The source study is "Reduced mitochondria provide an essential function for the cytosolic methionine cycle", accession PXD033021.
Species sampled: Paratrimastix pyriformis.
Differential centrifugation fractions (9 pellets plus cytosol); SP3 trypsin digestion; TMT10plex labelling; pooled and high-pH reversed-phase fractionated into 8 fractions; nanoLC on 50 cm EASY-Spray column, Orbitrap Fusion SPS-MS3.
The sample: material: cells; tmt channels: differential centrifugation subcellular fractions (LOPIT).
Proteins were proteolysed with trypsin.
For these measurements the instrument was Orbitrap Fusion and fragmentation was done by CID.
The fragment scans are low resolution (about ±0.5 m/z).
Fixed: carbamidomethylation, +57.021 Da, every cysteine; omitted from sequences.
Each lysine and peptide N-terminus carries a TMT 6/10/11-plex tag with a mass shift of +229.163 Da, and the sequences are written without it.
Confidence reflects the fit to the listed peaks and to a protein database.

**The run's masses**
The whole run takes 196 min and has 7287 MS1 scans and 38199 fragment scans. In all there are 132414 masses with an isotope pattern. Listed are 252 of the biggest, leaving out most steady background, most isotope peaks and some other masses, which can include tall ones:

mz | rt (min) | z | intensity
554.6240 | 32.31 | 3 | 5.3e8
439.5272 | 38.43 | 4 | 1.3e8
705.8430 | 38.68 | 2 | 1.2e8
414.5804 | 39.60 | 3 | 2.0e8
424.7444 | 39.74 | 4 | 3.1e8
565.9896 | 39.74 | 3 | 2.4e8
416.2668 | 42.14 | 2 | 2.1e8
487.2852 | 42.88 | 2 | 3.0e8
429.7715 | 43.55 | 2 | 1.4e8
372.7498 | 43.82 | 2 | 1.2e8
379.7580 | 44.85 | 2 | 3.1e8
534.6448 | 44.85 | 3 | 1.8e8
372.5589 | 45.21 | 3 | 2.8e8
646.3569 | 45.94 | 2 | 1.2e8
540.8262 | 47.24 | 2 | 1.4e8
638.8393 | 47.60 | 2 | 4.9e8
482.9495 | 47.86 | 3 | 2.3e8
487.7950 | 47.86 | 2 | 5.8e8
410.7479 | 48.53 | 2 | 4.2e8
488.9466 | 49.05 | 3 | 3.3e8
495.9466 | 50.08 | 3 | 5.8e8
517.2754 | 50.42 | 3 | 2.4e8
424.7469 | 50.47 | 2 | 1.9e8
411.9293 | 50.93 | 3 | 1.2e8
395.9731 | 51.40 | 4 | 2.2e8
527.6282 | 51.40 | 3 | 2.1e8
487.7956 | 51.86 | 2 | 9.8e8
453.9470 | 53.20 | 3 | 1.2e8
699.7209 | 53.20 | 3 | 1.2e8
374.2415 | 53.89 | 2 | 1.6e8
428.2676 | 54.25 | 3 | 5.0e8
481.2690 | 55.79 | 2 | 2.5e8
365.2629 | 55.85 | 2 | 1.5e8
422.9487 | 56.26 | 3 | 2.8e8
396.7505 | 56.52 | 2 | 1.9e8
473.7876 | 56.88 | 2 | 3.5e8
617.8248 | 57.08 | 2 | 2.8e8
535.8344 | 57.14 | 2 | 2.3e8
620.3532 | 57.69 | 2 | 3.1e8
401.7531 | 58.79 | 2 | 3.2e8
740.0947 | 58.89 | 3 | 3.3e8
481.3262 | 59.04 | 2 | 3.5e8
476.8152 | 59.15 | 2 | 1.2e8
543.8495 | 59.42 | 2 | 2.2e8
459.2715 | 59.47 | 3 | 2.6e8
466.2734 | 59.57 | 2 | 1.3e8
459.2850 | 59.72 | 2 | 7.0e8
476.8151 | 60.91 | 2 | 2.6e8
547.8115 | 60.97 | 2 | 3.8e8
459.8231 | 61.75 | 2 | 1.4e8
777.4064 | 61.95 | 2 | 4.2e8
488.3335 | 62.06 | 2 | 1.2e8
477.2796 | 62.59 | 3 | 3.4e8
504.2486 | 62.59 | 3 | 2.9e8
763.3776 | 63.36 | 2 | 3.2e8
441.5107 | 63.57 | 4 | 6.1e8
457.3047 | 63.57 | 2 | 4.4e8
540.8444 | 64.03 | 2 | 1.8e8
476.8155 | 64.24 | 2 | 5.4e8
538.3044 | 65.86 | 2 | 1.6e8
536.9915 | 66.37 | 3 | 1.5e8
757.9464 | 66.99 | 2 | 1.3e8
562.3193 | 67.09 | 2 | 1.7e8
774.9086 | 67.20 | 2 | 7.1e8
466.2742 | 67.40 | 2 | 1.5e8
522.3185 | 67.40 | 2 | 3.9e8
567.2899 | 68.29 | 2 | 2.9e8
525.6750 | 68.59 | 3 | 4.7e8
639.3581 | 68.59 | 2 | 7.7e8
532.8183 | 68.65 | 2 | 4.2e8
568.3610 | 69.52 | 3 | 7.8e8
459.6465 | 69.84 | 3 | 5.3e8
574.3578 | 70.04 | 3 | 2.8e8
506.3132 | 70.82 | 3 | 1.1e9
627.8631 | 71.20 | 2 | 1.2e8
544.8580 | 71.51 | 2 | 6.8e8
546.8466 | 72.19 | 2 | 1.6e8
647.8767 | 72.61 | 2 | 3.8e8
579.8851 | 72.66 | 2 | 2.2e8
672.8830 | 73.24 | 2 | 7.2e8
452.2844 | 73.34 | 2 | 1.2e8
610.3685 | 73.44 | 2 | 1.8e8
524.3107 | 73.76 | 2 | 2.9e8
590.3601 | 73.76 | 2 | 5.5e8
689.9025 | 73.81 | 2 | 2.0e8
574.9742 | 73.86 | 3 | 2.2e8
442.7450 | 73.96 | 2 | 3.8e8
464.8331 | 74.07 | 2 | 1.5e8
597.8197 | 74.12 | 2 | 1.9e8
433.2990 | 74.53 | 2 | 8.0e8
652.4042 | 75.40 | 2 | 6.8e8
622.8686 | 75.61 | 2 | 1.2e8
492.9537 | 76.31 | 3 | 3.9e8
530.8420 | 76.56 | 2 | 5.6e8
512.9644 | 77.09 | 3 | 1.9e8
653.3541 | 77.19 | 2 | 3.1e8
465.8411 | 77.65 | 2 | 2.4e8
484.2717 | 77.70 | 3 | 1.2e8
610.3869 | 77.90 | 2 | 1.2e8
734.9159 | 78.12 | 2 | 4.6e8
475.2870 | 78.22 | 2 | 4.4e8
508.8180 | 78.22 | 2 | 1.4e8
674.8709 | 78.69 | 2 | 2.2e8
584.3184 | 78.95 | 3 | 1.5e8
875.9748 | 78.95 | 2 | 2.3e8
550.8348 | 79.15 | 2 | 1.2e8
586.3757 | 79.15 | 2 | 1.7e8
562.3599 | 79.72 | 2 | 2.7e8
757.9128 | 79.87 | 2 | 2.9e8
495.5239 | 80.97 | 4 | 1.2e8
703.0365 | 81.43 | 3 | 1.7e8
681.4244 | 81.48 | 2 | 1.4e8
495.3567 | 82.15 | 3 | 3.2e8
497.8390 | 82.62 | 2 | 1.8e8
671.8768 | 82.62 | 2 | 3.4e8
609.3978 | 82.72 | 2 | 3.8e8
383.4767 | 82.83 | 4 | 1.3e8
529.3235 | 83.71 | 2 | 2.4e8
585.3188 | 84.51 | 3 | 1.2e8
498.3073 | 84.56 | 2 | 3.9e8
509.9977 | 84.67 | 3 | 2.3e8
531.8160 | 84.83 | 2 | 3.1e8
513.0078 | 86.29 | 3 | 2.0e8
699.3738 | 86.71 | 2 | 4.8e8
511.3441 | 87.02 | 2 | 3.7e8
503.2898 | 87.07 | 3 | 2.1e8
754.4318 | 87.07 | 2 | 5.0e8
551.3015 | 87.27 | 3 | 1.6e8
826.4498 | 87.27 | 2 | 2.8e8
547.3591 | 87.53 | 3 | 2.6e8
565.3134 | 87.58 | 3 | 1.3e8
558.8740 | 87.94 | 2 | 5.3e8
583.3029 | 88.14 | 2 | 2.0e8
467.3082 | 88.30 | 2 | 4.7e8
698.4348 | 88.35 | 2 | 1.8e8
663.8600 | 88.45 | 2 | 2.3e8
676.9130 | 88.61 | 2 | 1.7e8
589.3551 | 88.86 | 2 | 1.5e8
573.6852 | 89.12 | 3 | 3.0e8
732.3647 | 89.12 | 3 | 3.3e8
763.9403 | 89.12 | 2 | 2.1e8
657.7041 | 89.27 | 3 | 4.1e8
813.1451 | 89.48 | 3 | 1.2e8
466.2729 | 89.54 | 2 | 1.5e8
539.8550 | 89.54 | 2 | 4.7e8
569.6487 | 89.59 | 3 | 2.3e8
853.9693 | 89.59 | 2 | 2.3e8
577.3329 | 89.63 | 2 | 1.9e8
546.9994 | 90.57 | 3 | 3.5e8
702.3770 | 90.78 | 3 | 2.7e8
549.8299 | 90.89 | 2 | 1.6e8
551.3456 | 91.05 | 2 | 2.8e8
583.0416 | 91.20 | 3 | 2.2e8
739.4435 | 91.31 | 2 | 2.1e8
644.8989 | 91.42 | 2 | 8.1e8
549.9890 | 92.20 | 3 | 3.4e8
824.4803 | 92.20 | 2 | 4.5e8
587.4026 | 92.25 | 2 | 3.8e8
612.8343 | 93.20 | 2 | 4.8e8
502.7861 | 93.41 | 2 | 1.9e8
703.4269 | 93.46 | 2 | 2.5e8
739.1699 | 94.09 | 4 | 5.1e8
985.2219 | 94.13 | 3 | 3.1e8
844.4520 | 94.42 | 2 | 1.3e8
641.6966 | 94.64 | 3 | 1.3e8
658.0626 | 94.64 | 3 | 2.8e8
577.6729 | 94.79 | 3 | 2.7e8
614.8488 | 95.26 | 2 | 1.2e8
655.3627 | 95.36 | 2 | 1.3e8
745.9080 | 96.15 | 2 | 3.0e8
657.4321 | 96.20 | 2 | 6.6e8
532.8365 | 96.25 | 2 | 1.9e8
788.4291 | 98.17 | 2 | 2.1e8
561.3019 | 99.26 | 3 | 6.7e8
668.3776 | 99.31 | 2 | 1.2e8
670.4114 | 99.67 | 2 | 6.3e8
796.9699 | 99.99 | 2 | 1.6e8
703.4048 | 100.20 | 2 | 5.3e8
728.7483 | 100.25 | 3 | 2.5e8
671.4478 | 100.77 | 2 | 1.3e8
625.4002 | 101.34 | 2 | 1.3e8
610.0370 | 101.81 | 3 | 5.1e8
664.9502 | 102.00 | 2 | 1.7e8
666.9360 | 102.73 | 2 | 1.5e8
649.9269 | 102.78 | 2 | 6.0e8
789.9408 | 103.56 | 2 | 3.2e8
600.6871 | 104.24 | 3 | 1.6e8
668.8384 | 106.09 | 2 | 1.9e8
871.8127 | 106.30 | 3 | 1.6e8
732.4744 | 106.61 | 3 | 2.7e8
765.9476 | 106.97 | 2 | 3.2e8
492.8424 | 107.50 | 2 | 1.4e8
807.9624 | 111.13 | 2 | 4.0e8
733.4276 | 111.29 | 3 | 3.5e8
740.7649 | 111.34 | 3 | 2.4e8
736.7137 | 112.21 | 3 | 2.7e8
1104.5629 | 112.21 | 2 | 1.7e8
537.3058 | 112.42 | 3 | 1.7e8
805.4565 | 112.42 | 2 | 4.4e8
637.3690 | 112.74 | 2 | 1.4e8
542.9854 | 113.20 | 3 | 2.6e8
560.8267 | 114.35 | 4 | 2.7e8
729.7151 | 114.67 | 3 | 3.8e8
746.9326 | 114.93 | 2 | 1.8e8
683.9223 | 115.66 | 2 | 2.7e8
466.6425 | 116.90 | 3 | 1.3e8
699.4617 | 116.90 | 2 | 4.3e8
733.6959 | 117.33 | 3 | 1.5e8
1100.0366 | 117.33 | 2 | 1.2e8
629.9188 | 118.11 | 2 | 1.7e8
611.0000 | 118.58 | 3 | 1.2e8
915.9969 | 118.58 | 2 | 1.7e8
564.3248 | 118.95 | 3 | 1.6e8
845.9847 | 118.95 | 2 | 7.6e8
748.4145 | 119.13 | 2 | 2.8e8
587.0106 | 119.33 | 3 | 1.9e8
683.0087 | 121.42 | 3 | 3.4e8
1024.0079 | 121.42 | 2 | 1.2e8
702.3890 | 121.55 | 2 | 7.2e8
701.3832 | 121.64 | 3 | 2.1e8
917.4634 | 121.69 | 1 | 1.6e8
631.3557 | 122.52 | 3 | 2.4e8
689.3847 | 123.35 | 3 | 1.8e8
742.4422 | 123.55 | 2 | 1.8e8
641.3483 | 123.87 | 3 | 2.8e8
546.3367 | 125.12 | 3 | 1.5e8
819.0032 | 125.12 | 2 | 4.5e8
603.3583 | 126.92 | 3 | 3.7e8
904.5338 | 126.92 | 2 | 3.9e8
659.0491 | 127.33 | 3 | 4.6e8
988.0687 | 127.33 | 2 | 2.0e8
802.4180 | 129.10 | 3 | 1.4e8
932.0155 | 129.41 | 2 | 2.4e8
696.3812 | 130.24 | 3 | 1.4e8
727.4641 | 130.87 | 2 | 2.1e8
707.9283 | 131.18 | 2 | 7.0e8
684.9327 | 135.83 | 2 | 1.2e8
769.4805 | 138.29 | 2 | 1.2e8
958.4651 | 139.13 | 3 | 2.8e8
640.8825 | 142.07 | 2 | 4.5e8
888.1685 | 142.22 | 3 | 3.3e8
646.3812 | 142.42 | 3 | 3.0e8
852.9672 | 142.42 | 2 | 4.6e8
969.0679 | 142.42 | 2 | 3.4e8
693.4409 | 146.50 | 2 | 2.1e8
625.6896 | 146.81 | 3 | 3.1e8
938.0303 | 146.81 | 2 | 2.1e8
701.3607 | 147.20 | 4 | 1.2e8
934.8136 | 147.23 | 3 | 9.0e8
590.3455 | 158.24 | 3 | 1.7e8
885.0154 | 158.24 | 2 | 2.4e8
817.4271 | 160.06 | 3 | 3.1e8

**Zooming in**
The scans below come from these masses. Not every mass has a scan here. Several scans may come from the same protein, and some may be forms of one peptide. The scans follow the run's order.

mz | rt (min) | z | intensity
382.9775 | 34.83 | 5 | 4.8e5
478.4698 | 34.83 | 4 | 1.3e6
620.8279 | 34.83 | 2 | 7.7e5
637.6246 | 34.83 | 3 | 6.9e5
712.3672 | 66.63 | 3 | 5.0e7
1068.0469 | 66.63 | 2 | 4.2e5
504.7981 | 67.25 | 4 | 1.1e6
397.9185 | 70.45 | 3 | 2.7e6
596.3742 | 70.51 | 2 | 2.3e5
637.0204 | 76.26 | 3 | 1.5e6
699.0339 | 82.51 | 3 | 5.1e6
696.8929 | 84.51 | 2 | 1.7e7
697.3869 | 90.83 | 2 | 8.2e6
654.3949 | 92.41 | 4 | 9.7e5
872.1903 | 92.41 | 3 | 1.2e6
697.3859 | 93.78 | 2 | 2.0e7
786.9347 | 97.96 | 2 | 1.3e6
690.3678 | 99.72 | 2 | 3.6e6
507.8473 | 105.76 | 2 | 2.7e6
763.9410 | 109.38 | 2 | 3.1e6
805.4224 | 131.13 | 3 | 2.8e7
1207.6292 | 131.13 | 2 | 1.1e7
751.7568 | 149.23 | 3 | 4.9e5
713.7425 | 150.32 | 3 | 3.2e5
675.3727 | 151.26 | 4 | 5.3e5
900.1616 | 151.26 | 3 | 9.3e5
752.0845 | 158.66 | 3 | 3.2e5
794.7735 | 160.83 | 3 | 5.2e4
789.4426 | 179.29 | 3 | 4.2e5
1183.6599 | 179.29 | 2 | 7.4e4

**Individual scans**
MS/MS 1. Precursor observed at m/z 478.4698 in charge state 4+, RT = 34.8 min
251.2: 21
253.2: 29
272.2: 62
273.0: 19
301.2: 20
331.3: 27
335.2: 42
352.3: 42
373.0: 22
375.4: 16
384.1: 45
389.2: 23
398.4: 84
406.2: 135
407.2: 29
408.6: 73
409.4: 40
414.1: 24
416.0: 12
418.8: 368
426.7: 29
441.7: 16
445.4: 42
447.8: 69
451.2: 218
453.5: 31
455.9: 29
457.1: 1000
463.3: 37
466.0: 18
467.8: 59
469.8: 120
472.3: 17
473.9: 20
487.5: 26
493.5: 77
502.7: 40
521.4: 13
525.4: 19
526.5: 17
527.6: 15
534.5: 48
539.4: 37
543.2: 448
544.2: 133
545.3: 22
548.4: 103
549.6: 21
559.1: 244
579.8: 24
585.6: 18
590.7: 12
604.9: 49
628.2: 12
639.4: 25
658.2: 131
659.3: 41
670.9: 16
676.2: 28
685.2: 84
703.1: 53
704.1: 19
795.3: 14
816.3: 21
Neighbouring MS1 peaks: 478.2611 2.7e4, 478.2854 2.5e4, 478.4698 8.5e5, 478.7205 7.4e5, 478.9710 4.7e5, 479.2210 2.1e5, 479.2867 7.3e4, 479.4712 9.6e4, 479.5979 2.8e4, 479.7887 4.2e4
Sequences that fit:
1. TPDDHYHLCHACR: very strong, 99%
Annotation:
b1: 331.3
y2: 335.2
b5²⁺: 398.4
y3: 406.2
y3 M+1: 407.2
y6²⁺: 408.6
y9³⁺: 418.8
y10³⁺ or b9³⁺: 457.1
y4 or b3: 543.2
b7²⁺: 548.4
y8²⁺: 559.1
b8²⁺: 604.9
b4: 658.2
b4 M+1: 659.3
y5: 703.1
y5 M+1: 704.1
y6: 816.3

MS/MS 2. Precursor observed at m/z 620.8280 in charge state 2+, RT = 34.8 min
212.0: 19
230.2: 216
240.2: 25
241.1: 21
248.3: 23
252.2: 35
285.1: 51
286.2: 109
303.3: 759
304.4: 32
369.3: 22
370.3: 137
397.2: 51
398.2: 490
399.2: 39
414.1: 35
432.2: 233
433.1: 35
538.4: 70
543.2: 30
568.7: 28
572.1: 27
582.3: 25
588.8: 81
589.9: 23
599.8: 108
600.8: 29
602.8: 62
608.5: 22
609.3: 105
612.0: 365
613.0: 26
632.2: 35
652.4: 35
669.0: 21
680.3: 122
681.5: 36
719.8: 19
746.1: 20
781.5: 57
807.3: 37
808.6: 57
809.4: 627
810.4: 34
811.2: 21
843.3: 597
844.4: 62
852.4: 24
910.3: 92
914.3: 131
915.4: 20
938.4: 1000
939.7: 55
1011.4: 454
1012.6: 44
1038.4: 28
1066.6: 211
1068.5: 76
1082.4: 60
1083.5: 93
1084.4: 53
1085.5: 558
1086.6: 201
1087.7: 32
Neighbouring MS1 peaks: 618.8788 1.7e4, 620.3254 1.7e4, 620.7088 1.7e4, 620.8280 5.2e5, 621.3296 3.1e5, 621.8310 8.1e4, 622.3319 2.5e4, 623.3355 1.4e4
Sequences that fit:
1. PAPNAEEQR: very strong, 99%
Annotation:
y2-H2O: 285.1
y2-NH3: 286.2
y2: 303.3
a2: 370.3
b2: 398.2
b2 M+1: 399.2
y3-H2O: 414.1
y3: 432.2
y3 M+1: 433.1
y4-H2O: 543.2
b4: 609.3
p-H2O²⁺: 612.0
y5: 632.2
a5: 652.4
b5: 680.3
b6: 809.4
b6 M+1: 810.4
y7: 843.3
y7 M+1: 844.4
y8: 914.3
y8 M+1: 915.4
b7: 938.4
b8: 1066.6

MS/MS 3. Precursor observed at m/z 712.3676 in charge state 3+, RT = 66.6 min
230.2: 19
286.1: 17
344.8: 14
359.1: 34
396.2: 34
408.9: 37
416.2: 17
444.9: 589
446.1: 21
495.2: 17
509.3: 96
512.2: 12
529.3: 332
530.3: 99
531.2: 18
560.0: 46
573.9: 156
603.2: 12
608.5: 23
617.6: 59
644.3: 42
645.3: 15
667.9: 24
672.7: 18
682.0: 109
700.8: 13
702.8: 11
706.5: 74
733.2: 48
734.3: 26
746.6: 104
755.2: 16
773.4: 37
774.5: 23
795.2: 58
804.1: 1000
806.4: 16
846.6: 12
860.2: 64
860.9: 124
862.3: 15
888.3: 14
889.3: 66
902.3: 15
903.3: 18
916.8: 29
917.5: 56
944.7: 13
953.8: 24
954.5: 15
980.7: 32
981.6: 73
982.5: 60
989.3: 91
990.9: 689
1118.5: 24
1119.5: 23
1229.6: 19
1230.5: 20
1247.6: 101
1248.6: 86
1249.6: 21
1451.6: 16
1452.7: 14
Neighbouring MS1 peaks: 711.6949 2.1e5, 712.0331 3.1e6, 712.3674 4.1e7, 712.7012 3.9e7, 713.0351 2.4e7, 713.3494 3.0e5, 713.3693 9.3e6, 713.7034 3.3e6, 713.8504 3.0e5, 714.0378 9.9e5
Sequences that fit:
1. EKGDEESEEDILQR: very strong, 99%
Annotation:
b1: 359.1
y3: 416.2
b4²⁺: 444.9
b5²⁺: 509.3
y4: 529.3
y4 M+1: 530.3
y9²⁺: 560.0
b6²⁺: 573.9
b7²⁺: 617.6
y5: 644.3
y5 M+1: 645.3
y11²⁺ or b8²⁺: 682.0
p-H2O³⁺: 706.5
b9²⁺: 746.6
b10²⁺: 804.1
b11²⁺: 860.9
b12²⁺: 916.8
y8: 989.3
y9: 1118.5
y10: 1247.6
y10 M+1: 1248.6

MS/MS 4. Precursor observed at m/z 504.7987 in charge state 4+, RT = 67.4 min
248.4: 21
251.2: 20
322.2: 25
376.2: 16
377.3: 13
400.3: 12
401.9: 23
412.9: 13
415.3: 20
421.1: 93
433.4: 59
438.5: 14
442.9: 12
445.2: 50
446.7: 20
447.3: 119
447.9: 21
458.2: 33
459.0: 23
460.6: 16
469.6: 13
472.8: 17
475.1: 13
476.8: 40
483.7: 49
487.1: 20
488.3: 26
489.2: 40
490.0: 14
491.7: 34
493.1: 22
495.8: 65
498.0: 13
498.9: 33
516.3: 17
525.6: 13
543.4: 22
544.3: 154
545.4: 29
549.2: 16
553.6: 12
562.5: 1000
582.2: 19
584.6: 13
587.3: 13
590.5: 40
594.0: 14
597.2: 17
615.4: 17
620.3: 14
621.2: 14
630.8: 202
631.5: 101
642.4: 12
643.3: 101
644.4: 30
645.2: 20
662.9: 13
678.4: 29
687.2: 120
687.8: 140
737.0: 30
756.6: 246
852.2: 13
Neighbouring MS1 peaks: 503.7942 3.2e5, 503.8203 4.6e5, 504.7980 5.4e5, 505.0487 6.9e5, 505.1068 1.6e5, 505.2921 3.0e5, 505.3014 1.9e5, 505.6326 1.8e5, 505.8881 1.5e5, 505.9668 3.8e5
Sequences that fit:
1. TNVVLHPGRPAPLYPR: very strong, 99%
Annotation:
y11³⁺: 421.1
b2: 445.2
b6²⁺: 447.3
b7²⁺: 495.8
b3: 544.3
b3 M+1: 545.4
y10²⁺: 562.5
y11²⁺: 630.8
b4: 643.3
b4 M+1: 644.4
y12²⁺: 687.8
y13²⁺: 737.0
b5: 756.6

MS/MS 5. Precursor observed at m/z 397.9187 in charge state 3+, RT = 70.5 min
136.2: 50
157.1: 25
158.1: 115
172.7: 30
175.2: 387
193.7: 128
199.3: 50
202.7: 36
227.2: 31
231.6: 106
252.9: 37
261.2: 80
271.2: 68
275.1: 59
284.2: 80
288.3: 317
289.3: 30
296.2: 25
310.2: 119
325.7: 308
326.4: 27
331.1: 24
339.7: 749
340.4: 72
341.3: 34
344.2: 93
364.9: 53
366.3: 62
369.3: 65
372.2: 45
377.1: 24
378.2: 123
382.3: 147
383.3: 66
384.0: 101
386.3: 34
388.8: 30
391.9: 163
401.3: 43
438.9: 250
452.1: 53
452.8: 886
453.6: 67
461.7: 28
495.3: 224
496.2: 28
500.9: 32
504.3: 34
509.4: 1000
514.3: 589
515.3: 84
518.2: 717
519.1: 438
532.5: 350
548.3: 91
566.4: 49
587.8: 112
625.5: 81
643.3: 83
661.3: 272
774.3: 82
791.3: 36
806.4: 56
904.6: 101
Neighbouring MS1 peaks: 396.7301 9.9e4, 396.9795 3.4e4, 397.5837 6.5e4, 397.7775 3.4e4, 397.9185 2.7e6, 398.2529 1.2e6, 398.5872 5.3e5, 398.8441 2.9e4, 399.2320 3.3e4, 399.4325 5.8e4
Sequences that fit:
1. RYELLLR: very strong, 99%
Annotation:
imm. Y: 136.2
y1-H2O: 157.1
y1-NH3: 158.1
y1: 175.2
b1²⁺: 193.7
y2-NH3: 271.2
y2: 288.3
b3²⁺: 339.7
b1: 386.3
p-H2O³⁺: 391.9
y3: 401.3
b5²⁺: 452.8
b6²⁺: 509.4
y4: 514.3
y4 M+1: 515.3
y5-H2O: 625.5
y5: 643.3
b3-NH3: 661.3
y6: 806.4
b5: 904.6

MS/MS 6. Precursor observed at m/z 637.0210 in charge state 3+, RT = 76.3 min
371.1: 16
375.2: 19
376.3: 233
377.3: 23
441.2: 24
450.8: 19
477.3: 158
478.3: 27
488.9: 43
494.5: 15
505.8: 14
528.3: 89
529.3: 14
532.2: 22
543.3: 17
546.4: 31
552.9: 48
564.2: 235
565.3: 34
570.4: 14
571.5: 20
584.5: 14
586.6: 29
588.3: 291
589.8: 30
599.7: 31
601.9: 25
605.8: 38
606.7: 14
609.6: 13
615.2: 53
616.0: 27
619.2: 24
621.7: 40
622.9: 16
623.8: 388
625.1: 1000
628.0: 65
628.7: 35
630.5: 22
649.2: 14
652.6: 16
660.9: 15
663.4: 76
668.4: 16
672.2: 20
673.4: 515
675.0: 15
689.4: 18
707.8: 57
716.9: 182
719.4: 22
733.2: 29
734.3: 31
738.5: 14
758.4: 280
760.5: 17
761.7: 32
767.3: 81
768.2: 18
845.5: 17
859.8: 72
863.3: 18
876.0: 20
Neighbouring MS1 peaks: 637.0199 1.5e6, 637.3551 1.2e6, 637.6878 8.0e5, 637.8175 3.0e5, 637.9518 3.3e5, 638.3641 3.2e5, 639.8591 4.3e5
Sequences that fit:
1. QM(+15.99)TQELQAAVSTK: very strong, 99%
Annotation:
y1: 376.3
y1 M+1: 377.3
y2: 477.3
y2 M+1: 478.3
y3-H2O: 546.4
y3: 564.2
y3 M+1: 565.3
b9²⁺: 623.8
y4: 663.4
b10²⁺: 673.4
b11²⁺: 716.9
b4: 734.3
b12-H2O²⁺: 758.4
b12²⁺ or y12-H2O²⁺: 767.3

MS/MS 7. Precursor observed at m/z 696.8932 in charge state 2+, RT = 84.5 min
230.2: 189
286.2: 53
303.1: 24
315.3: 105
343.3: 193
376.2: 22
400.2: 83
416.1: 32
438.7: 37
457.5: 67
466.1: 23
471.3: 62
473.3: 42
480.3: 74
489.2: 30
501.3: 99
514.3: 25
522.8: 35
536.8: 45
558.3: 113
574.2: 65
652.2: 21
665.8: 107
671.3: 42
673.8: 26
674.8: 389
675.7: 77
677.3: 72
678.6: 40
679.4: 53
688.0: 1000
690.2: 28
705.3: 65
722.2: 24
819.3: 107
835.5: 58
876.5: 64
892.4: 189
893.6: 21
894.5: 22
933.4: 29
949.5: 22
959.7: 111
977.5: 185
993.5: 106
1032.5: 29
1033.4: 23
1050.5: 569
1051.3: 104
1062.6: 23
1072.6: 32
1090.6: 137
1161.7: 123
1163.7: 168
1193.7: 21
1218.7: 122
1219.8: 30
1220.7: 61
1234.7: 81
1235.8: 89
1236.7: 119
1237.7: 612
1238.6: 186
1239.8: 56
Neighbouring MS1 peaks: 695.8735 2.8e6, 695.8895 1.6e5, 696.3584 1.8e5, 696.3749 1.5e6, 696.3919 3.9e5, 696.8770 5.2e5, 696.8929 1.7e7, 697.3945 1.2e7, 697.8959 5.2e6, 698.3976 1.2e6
Sequences that fit:
1. LGTGFNGTIAGR: very strong, 99%
Annotation:
y3-NH3: 286.2
y3: 303.1
a1: 315.3
b1: 343.3
b2: 400.2
y4: 416.1
a3: 473.3
b3: 501.3
b4: 558.3
y6: 574.2
y7-NH3: 671.3
a5: 677.3
p-H2O²⁺: 688.0
b5: 705.3
b6: 819.3
y8: 835.5
b7: 876.5
y9: 892.4
y9 M+1: 893.6
a8: 949.5
b8: 977.5
y10: 993.5
y11-H2O: 1032.5
y11: 1050.5
y11 M+1: 1051.3
a9: 1062.6
b9-H2O: 1072.6
b9: 1090.6
b10: 1161.7
b11: 1218.7
b11 M+1: 1219.8

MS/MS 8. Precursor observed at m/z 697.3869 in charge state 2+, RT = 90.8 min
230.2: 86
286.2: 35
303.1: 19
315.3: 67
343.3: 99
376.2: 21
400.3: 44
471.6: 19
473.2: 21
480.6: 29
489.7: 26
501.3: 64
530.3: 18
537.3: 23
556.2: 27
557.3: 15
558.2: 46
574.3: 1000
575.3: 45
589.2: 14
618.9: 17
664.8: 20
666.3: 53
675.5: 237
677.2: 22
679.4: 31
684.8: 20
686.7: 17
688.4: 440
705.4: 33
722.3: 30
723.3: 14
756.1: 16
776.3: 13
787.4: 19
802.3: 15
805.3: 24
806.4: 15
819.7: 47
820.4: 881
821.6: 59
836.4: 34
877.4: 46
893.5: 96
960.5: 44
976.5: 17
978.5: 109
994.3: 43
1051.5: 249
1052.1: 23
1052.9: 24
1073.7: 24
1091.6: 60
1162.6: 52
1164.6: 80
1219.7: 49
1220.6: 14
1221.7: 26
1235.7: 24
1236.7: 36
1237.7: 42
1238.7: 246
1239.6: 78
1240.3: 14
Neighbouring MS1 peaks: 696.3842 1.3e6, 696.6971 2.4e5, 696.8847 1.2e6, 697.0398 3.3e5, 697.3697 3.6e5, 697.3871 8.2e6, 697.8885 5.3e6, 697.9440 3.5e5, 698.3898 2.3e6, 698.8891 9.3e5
Relative to scan 7, this peptide measures about 0.99 Da heavier. Recurring here: that scan's b1, b2, b3, b4, b5 and y6.
Sequences that fit:
1. LGTGFN(+0.98)GTIAGR: very strong, 99%
Annotation:
y3-NH3: 286.2
a1: 315.3
b1: 343.3
b2: 400.3
a3: 473.2
b3: 501.3
b4: 558.2
y6: 574.3
y6 M+1: 575.3
p-H2O²⁺: 688.4
b5: 705.4
b6: 820.4
b6 M+1: 821.6
y8: 836.4
b7: 877.4
y9: 893.5
b8-H2O: 960.5
y10-H2O: 976.5
b8: 978.5
y11: 1051.5
b9-H2O: 1073.7
b9: 1091.6
b10: 1162.6
b11: 1219.7
b11 M+1: 1220.6

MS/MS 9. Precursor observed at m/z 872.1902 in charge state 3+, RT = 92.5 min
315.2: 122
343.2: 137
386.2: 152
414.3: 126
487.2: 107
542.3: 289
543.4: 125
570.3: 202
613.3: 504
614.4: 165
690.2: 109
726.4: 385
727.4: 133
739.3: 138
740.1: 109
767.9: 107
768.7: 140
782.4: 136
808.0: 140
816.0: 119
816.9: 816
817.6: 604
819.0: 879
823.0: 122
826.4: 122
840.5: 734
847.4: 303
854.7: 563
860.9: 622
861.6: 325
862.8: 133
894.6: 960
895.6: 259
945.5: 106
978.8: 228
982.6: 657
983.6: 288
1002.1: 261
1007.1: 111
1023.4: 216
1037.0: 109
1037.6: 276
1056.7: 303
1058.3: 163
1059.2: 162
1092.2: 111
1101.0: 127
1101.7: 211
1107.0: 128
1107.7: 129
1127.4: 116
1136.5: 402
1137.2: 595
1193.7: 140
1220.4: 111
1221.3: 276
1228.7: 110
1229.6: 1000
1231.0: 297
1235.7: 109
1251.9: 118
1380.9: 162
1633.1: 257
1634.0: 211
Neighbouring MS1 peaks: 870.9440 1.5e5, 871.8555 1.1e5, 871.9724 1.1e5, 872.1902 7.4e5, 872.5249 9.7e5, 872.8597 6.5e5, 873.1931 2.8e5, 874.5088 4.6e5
Sequences that fit:
1. IAQALQQPGVQKPQVAGPAVR: very strong, 99%
Annotation:
a1: 315.2
b1: 343.2
a2: 386.2
b2: 414.3
b3: 542.3
b3 M+1: 543.4
y6: 570.3
b4: 613.3
b4 M+1: 614.4
b5: 726.4
b5 M+1: 727.4
y13²⁺: 768.7
y14²⁺: 816.9
b6: 854.7
b12²⁺: 860.9
y9: 894.6
y9 M+1: 895.6
y16²⁺: 945.5
b7: 982.6
b7 M+1: 983.6
b15²⁺: 1023.4
y18²⁺: 1037.0
y19²⁺: 1101.0
b9 or y20²⁺: 1136.5
b10: 1235.7
y10: 1251.9
y14: 1633.1
y14 M+1: 1634.0

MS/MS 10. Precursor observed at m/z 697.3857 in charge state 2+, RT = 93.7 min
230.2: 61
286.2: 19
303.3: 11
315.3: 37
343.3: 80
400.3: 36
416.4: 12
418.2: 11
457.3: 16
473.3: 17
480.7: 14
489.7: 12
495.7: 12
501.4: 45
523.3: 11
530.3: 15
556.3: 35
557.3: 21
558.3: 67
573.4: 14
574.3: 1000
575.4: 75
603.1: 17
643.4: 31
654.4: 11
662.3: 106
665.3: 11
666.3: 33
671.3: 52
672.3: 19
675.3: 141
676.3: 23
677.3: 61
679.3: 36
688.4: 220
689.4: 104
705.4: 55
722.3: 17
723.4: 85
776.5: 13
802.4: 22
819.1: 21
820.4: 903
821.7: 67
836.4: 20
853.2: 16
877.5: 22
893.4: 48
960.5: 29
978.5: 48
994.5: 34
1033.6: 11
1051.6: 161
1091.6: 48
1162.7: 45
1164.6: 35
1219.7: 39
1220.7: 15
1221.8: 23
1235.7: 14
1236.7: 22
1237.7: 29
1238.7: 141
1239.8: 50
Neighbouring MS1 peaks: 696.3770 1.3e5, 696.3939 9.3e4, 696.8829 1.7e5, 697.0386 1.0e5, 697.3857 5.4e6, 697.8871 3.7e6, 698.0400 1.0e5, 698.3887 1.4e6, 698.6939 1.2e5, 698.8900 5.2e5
Same precursor as scan 8, but 3 min later. Shared peaks include scan 8's b7, b8, b9, b10, b11, y6, y9 and y11.
Sequences that fit:
1. LGTGFN(+0.98)GTIAGR: very strong, 99%
Annotation:
a1: 315.3
b1: 343.3
b2: 400.3
b3: 501.4
y6-H2O: 556.3
b4: 558.3
y6: 574.3
y6 M+1: 575.4
y7-H2O: 671.3
p-H2O²⁺: 688.4
y7: 689.4
b5: 705.4
b6-H2O: 802.4
b6: 820.4
b7: 877.5
y9: 893.4
b8-H2O: 960.5
b8: 978.5
y10: 994.5
y11: 1051.6
b9: 1091.6
b10: 1162.7
b11: 1219.7
b11 M+1: 1220.7

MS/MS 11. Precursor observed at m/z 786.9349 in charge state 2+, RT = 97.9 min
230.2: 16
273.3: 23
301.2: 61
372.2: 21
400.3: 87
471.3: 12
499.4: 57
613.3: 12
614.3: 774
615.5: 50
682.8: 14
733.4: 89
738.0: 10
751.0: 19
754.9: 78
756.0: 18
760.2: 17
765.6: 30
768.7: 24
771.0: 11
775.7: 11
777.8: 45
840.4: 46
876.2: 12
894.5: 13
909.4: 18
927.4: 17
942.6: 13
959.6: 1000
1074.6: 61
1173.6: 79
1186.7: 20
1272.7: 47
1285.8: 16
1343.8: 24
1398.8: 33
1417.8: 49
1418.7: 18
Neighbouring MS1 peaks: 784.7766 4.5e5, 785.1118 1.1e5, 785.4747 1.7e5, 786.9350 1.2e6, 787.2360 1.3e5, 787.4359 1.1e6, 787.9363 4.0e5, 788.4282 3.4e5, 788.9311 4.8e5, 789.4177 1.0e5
Sequences that fit:
1. AVVDPESMQVIR: very strong, 99%
Annotation:
a1: 273.3
b1: 301.2
a2: 372.2
b2: 400.3
b3: 499.4
b4: 614.3
b4 M+1: 615.5
y6: 733.4
p-H2O²⁺: 777.8
b6: 840.4
y8: 959.6
y9: 1074.6
y10: 1173.6
b9: 1186.7
y11: 1272.7
b10: 1285.8
b11: 1398.8

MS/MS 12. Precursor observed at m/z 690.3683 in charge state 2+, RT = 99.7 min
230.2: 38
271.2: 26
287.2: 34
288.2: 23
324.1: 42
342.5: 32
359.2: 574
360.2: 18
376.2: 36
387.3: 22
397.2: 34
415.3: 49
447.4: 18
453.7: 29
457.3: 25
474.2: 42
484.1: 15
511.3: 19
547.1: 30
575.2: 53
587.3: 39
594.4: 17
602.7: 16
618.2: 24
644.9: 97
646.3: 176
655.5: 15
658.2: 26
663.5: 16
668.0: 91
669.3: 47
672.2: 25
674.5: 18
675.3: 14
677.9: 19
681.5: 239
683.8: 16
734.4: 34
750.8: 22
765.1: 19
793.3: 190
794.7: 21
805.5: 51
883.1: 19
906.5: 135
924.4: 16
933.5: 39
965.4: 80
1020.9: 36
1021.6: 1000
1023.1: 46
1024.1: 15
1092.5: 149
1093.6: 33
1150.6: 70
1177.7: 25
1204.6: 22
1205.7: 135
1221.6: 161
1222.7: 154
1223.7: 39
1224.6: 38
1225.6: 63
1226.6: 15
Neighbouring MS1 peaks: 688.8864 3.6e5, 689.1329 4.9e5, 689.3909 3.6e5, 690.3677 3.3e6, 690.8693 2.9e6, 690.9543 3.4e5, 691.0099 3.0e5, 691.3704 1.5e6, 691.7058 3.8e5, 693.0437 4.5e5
Sequences that fit:
1. GQCAFLDALR: very strong, 99%
Annotation:
y2-NH3: 271.2
b1: 287.2
y3: 359.2
y3 M+1: 360.2
a2: 387.3
b2-H2O: 397.2
b2: 415.3
y4-NH3: 457.3
y4: 474.2
b3: 575.2
y5: 587.3
a4: 618.2
b4: 646.3
p-H2O²⁺: 681.5
y6: 734.4
b5: 793.3
y7: 805.5
b6: 906.5
y8: 965.4
b7: 1021.6
b8: 1092.5
b9: 1205.7

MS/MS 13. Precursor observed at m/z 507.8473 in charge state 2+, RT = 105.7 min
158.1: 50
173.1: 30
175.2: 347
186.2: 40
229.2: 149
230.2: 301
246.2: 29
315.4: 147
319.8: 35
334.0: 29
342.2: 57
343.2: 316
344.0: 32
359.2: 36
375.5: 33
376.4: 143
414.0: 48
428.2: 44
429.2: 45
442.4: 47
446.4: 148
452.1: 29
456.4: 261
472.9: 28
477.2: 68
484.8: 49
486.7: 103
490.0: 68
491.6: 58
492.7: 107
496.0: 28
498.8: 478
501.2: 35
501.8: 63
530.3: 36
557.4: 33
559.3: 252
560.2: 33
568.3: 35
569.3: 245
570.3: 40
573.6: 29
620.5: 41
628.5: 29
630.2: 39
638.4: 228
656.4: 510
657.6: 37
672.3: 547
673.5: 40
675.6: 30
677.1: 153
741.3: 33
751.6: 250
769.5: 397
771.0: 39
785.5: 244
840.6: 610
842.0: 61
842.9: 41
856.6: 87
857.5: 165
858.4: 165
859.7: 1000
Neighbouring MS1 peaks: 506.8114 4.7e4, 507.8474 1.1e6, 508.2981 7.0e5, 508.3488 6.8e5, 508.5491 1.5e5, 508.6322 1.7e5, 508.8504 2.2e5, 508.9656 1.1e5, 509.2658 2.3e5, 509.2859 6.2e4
Sequences that fit:
1. LLLSIAR: very strong, 99%
Annotation:
y1-NH3: 158.1
y1: 175.2
y2-NH3: 229.2
y2: 246.2
a1: 315.4
y3-NH3: 342.2
b1: 343.2
y3: 359.2
y4-NH3: 429.2
y4: 446.4
b2: 456.4
p-H2O²⁺: 498.8
y5: 559.3
y5 M+1: 560.2
b3: 569.3
b3 M+1: 570.3
a4: 628.5
b4-H2O: 638.4
b4: 656.4
b4 M+1: 657.6
y6: 672.3
y6 M+1: 673.5
b5-H2O: 751.6
b5: 769.5
b6: 840.6

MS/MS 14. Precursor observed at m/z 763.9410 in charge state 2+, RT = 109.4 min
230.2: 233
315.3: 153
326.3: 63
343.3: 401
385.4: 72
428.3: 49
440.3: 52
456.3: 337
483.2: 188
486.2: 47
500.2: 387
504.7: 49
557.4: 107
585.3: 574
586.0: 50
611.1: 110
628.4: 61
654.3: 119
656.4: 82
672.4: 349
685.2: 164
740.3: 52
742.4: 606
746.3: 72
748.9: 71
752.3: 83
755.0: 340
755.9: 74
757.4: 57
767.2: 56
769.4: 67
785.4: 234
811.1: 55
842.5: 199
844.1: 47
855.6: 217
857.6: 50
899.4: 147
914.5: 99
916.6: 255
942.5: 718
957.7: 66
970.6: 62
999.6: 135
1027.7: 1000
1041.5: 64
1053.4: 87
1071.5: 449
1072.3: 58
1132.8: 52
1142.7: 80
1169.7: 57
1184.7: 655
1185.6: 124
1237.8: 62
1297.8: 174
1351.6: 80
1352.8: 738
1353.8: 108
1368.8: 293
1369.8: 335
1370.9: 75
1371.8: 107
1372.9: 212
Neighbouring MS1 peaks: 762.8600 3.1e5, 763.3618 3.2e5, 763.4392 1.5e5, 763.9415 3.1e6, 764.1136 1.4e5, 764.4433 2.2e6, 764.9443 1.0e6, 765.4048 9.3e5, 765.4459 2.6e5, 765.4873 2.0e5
Sequences that fit:
1. LLESLGGQPLDR: very strong, 99%
Annotation:
a1: 315.3
b1: 343.3
b2: 456.3
y4-NH3: 483.2
y4: 500.2
a3: 557.4
b3: 585.3
y5: 628.4
b4-H2O: 654.3
b4: 672.4
y6: 685.2
y7: 742.4
p-H2O²⁺: 755.0
a5: 757.4
b5: 785.4
b6: 842.5
y8: 855.6
b7: 899.4
y9: 942.5
a8: 999.6
b8: 1027.7
y10-H2O: 1053.4
y10: 1071.5
y10 M+1: 1072.3
y11: 1184.7
y11 M+1: 1185.6
b10: 1237.8
b11: 1352.8
b11 M+1: 1353.8

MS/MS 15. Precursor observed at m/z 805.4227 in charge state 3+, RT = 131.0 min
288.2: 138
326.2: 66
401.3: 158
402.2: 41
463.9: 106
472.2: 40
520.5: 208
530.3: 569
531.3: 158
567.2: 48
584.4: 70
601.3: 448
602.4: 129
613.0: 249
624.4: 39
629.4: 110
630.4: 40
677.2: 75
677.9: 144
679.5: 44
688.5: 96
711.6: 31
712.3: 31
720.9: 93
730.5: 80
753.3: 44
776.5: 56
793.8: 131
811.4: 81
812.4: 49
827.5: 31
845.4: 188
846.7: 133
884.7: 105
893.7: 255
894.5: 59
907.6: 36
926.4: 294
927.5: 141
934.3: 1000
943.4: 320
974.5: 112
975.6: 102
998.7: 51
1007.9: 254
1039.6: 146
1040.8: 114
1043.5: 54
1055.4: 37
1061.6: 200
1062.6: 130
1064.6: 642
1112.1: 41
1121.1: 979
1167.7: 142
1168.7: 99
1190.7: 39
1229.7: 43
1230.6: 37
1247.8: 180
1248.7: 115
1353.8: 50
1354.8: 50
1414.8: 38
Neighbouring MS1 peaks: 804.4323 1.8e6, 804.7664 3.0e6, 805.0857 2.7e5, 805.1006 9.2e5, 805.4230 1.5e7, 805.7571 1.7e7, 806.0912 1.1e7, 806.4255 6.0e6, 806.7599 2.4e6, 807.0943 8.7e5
Sequences that fit:
1. ELEPLDLQGESEDTVEIIR: very strong, 99%
Annotation:
y2: 288.2
y3: 401.3
y3 M+1: 402.2
b6²⁺: 463.9
b2: 472.2
b7²⁺: 520.5
y4: 530.3
b3: 601.3
b3 M+1: 602.4
b9²⁺: 613.0
y11²⁺: 624.4
y5: 629.4
y5 M+1: 630.4
y12-H2O²⁺: 679.5
y12²⁺: 688.5
b11²⁺: 720.9
y6: 730.5
b12-H2O²⁺: 776.5
b5: 811.4
b5 M+1: 812.4
y7-H2O: 827.5
y7: 845.4
b14²⁺: 893.7
y16²⁺: 907.6
b6: 926.4
b6 M+1: 927.5
b15-H2O²⁺: 934.3
b15²⁺: 943.4
y8: 974.5
b16²⁺: 1007.9
b7: 1039.6
b7 M+1: 1040.8
y9-H2O: 1043.5
y9: 1061.6
y9 M+1: 1062.6
b8: 1167.7
b8 M+1: 1168.7
y10: 1190.7
y11-H2O: 1229.7
b10: 1353.8
b10 M+1: 1354.8

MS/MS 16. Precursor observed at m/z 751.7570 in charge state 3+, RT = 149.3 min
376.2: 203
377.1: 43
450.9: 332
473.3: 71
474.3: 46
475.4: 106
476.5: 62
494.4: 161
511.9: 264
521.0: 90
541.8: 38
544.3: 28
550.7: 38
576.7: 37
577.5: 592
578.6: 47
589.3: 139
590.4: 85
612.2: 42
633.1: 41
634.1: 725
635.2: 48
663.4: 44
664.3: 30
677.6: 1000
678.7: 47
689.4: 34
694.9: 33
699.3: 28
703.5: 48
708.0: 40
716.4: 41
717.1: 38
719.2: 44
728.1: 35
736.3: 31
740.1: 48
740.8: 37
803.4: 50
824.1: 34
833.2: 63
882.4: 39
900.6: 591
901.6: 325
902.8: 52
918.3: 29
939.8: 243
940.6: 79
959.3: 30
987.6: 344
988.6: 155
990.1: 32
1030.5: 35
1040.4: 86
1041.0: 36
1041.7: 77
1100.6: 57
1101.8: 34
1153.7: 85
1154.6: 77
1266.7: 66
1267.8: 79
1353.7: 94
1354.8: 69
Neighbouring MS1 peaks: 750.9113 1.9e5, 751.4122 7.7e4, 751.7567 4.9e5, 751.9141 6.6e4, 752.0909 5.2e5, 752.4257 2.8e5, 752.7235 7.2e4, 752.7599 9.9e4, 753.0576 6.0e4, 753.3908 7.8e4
Sequences that fit:
1. NFLDYSALLSPDVNVK: very strong, 99%
Annotation:
y1: 376.2
y1 M+1: 377.1
y6²⁺: 450.9
b2-H2O: 473.3
y2: 475.4
y7²⁺: 494.4
b7²⁺: 521.0
b8²⁺: 577.5
y3: 589.3
b9²⁺: 634.1
b10²⁺: 677.6
y5: 803.4
y6: 900.6
y6 M+1: 901.6
b15²⁺: 939.8
y7: 987.6
y7 M+1: 988.6
b7: 1040.4
y8: 1100.6
b8: 1153.7
b8 M+1: 1154.6
b9: 1266.7
b10: 1353.7

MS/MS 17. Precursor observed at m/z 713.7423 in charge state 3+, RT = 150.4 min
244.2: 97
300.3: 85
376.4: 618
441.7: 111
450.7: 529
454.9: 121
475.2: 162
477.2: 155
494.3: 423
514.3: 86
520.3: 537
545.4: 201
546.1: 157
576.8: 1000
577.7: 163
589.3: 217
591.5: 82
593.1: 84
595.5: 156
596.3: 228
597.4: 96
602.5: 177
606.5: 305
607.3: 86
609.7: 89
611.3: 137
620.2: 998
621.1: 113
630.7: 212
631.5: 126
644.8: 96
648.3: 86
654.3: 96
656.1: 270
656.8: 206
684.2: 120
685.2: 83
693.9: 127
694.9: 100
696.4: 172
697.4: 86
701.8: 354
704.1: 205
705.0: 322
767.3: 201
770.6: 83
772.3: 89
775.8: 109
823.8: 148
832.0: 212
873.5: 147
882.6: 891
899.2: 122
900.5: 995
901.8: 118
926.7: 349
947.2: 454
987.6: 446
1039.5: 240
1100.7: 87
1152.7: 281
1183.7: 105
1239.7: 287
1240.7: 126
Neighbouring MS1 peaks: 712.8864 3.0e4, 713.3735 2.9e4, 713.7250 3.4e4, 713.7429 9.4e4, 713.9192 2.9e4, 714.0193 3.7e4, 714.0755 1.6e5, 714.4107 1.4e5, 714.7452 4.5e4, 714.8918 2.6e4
Relative to scan 16, this peptide measures about 114.04 Da lighter. Shared peaks include that scan's y1, y2, y3, y6, y7, y7²⁺ and y8. Moved by the same mass, divided by the ion's charge: scan 16's b7 to 926.7 (b6 here), b8 to 1039.5 (b7 here), b8²⁺ to 520.3 (b7²⁺ here), b9 to 1152.7 (b8 here), b9²⁺ to 576.8 (b8²⁺ here).
Sequences that fit:
1. FLDYSALLSPDVNVK: very strong, 99%
Annotation:
y1: 376.4
y2: 475.2
y7²⁺: 494.3
b7²⁺: 520.3
b8²⁺: 576.8
y3: 589.3
b9²⁺: 620.2
y6: 900.5
b6: 926.7
y7: 987.6
b7: 1039.5
y8: 1100.7
b8: 1152.7
b9: 1239.7
b9 M+1: 1240.7

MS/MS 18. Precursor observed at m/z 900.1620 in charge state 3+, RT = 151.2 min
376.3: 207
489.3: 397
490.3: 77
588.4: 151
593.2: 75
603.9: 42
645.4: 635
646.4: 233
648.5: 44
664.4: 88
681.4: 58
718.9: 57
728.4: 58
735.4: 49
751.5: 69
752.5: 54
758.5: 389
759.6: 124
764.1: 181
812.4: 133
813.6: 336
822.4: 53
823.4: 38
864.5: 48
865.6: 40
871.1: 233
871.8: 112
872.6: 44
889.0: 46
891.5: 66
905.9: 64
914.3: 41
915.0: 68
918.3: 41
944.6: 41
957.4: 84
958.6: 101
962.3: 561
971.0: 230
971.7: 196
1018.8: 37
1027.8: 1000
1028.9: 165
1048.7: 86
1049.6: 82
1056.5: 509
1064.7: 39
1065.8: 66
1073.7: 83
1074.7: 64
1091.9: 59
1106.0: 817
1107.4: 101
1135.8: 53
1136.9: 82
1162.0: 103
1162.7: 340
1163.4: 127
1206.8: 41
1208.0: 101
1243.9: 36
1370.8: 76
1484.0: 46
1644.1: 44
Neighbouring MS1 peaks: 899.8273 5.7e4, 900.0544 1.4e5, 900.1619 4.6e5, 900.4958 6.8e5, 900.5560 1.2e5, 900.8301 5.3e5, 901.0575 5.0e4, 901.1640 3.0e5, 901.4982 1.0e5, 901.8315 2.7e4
Sequences that fit:
1. SVGAHMPDVTACAVDSLLGVLK: very strong, 99%
Annotation:
y1: 376.3
y2: 489.3
y2 M+1: 490.3
y3: 588.4
y4: 645.4
y4 M+1: 646.4
b11²⁺: 648.5
b5: 681.4
b12²⁺: 728.4
y5: 758.5
y5 M+1: 759.6
b13²⁺: 764.1
b6: 812.4
b14²⁺: 813.6
b15²⁺: 871.1
b7-H2O: 891.5
b16²⁺: 914.3
y7: 958.6
b17-H2O²⁺: 962.3
b17²⁺: 971.0
b18²⁺: 1027.8
b19²⁺: 1056.5
y8: 1073.7
y8 M+1: 1074.7
b20²⁺: 1106.0
b21²⁺: 1162.0
y10: 1243.9

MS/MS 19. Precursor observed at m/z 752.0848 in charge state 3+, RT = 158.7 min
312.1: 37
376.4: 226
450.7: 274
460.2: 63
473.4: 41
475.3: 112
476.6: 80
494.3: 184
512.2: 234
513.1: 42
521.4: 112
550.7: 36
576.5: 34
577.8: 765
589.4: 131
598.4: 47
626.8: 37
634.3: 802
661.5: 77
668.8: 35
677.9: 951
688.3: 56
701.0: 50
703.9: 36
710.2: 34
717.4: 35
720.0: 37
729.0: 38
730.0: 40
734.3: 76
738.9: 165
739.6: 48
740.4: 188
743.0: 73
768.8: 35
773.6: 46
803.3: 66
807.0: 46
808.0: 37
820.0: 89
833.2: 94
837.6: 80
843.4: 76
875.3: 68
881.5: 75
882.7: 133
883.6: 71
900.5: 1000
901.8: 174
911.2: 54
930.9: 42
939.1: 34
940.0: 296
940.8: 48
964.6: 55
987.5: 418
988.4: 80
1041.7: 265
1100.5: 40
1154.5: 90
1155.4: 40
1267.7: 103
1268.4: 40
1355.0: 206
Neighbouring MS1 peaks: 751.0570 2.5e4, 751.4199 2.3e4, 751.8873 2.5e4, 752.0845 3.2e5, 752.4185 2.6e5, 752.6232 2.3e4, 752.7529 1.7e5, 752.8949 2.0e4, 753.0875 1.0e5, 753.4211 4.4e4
Against scan 16, this peptide measures about 0.98 Da heavier. Shared peaks include that scan's y1, y2, y3, y6, y6²⁺, y7, y7²⁺ and y8.
Sequences that fit:
1. N(+0.98)FLDYSALLSPDVNVK: strong, 90%
Annotation:
y1: 376.4
y6²⁺: 450.7
y2: 475.3
y7²⁺: 494.3
b7²⁺: 521.4
y8²⁺: 550.7
b8²⁺: 577.8
y3: 589.4
b9²⁺: 634.3
b10²⁺: 677.9
y4: 688.3
b11-H2O²⁺: 717.4
b13²⁺: 833.2
y6: 900.5
b15²⁺: 940.0
y7: 987.5
y7 M+1: 988.4
y8: 1100.5
b8: 1154.5
b8 M+1: 1155.4
b9: 1267.7

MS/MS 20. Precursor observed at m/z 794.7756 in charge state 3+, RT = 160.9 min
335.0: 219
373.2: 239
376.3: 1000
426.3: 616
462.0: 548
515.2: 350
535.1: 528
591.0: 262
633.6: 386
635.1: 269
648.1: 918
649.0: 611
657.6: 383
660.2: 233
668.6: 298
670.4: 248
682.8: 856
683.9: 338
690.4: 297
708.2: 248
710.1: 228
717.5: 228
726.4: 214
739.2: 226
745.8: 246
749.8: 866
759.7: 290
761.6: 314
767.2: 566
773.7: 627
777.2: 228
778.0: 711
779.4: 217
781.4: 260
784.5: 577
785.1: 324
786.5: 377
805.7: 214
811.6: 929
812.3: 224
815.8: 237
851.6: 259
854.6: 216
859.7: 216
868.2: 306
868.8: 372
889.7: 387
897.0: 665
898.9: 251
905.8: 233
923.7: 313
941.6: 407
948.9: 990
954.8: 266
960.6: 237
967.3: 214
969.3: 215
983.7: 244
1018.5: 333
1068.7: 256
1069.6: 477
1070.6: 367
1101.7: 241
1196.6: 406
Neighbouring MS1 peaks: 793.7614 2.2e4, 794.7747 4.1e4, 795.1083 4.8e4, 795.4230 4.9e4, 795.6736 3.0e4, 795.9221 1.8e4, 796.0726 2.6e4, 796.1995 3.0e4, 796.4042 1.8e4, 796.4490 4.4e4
Sequences that fit:
1. VPLQLAAM(+15.99)PVVSVALGDWDR: strong, 90%
Annotation:
b2: 426.3
y4: 591.0
b10²⁺: 633.6
y5: 648.1
y12²⁺: 657.6
b11²⁺: 682.8
b12-H2O²⁺: 717.5
b12²⁺: 726.4
b13-H2O²⁺: 767.2
b14²⁺: 811.6
b6: 851.6
b15²⁺: 868.2
b16²⁺: 897.0
y9: 1018.5
b8: 1069.6
b8 M+1: 1070.6

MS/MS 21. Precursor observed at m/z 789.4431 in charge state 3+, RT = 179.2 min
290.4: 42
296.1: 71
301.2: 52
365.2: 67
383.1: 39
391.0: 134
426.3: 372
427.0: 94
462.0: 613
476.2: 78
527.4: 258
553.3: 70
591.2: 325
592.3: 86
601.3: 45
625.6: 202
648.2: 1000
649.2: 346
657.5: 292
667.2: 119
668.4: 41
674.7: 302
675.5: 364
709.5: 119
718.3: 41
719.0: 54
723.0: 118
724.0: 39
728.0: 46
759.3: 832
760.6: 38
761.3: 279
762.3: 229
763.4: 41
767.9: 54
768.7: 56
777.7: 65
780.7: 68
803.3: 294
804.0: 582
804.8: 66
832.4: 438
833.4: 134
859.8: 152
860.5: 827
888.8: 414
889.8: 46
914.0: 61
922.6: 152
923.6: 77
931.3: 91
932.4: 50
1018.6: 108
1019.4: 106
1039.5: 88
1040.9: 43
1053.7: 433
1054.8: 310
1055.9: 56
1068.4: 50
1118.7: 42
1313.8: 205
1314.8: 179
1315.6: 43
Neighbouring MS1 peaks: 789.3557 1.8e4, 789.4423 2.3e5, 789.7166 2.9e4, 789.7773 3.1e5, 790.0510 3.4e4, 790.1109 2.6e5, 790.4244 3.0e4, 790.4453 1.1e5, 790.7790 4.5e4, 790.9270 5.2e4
Against scan 20, the neutral mass is about 16.00 Da lighter. Recurring here: that scan's b2, y4, y5, y9 and y12²⁺. Shifted by that mass, divided by the ion's charge: scan 20's b8 to 1053.7, b10²⁺ to 625.6, b11²⁺ to 674.7, b14²⁺ to 804.0, b15²⁺ to 859.8.
Sequences that fit:
1. VPLQLAAMPVVSVALGDWDR: very strong, 99%
Annotation:
y4²⁺: 296.1
a1: 301.2
b5²⁺: 391.0
b2: 426.3
y3: 476.2
b8²⁺: 527.4
y4: 591.2
y4 M+1: 592.3
b10²⁺: 625.6
y5: 648.2
y5 M+1: 649.2
y12²⁺: 657.5
b11²⁺: 674.7
b12-H2O²⁺: 709.5
y13²⁺: 723.0
y6: 761.3
b13²⁺: 767.9
b14²⁺: 804.0
y7: 832.4
y7 M+1: 833.4
b15²⁺: 859.8
b16²⁺: 888.8
b7: 922.6
b7 M+1: 923.6
y8: 931.3
y8 M+1: 932.4
y9: 1018.6
b18²⁺: 1039.5
b8: 1053.7
b8 M+1: 1054.8
y12: 1313.8
y12 M+1: 1314.8

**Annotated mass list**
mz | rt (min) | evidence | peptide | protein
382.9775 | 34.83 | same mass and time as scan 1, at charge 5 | TPDDHYHLCHACR | ZZ-type domain-containing protein (A0ABQ8UJT9)
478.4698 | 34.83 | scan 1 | TPDDHYHLCHACR | ZZ-type domain-containing protein (A0ABQ8UJT9)
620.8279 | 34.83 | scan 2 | PAPNAEEQR | ZZ-type domain-containing protein (A0ABQ8UJT9)
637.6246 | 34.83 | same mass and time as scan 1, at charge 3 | TPDDHYHLCHACR | ZZ-type domain-containing protein (A0ABQ8UJT9)
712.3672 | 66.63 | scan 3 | EKGDEESEEDILQR | ZZ-type domain-containing protein (A0ABQ8UJT9)
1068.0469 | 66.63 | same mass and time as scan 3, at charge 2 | EKGDEESEEDILQR | ZZ-type domain-containing protein (A0ABQ8UJT9)
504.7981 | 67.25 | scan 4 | TNVVLHPGRPAPLYPR | Uncharacterized protein (A0ABQ8ULW4)
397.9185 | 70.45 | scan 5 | RYELLLR | ZZ-type domain-containing protein (A0ABQ8UJT9)
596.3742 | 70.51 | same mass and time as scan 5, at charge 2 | RYELLLR | ZZ-type domain-containing protein (A0ABQ8UJT9)
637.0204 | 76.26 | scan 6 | QM(+15.99)TQELQAAVSTK | ZZ-type domain-containing protein (A0ABQ8UJT9)
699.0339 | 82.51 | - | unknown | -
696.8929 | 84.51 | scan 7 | LGTGFNGTIAGR | ZZ-type domain-containing protein (A0ABQ8UJT9)
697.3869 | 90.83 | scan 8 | LGTGFN(+0.98)GTIAGR | ZZ-type domain-containing protein (A0ABQ8UJT9)
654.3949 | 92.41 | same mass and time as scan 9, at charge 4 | IAQALQQPGVQKPQVAGPAVR | Uncharacterized protein (A0ABQ8ULW4)
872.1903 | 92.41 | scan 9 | IAQALQQPGVQKPQVAGPAVR | Uncharacterized protein (A0ABQ8ULW4)
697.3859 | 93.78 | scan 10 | LGTGFN(+0.98)GTIAGR | ZZ-type domain-containing protein (A0ABQ8UJT9)
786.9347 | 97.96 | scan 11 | AVVDPESMQVIR | ZZ-type domain-containing protein (A0ABQ8UJT9)
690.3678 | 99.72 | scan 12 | GQCAFLDALR | Uncharacterized protein (A0ABQ8ULW4)
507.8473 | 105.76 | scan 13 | LLLSIAR | ZZ-type domain-containing protein (A0ABQ8UJT9)
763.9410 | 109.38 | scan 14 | LLESLGGQPLDR | Uncharacterized protein (A0ABQ8ULW4)
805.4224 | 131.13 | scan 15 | ELEPLDLQGESEDTVEIIR | ZZ-type domain-containing protein (A0ABQ8UJT9)
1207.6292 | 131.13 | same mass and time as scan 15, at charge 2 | ELEPLDLQGESEDTVEIIR | ZZ-type domain-containing protein (A0ABQ8UJT9)
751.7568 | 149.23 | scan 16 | NFLDYSALLSPDVNVK | ZZ-type domain-containing protein (A0ABQ8UJT9)
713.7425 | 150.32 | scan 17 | FLDYSALLSPDVNVK | ZZ-type domain-containing protein (A0ABQ8UJT9)
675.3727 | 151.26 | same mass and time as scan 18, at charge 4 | SVGAHMPDVTACAVDSLLGVLK | ZZ-type domain-containing protein (A0ABQ8UJT9)
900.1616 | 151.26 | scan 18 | SVGAHMPDVTACAVDSLLGVLK | ZZ-type domain-containing protein (A0ABQ8UJT9)
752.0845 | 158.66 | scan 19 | N(+0.98)FLDYSALLSPDVNVK | ZZ-type domain-containing protein (A0ABQ8UJT9)
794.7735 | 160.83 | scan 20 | VPLQLAAM(+15.99)PVVSVALGDWDR | Uncharacterized protein (A0ABQ8ULW4)
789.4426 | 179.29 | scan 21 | VPLQLAAMPVVSVALGDWDR | Uncharacterized protein (A0ABQ8ULW4)
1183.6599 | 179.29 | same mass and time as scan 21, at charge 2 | VPLQLAAMPVVSVALGDWDR | Uncharacterized protein (A0ABQ8ULW4)

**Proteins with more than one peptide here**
- Scans 1, 2, 3, 5, 6, 7, 8, 10, 11, 13, 15, 16, 17, 18 and 19: 12 peptides of ZZ-type domain-containing protein (PAPYR_6904, A0ABQ8UJT9). These scans cover residues 40-53, 57-85, 95-101, 142-189, 304-315, 360-368, 638-649 and 688-700 of its 727 residues.
- Scans 4, 9, 12, 14, 20 and 21: 5 peptides of Uncharacterized protein (PAPYR_3552, A0ABQ8ULW4). These scans cover residues 286-297, 311-320, 413-432, 469-489 and 615-630 of its 683 residues.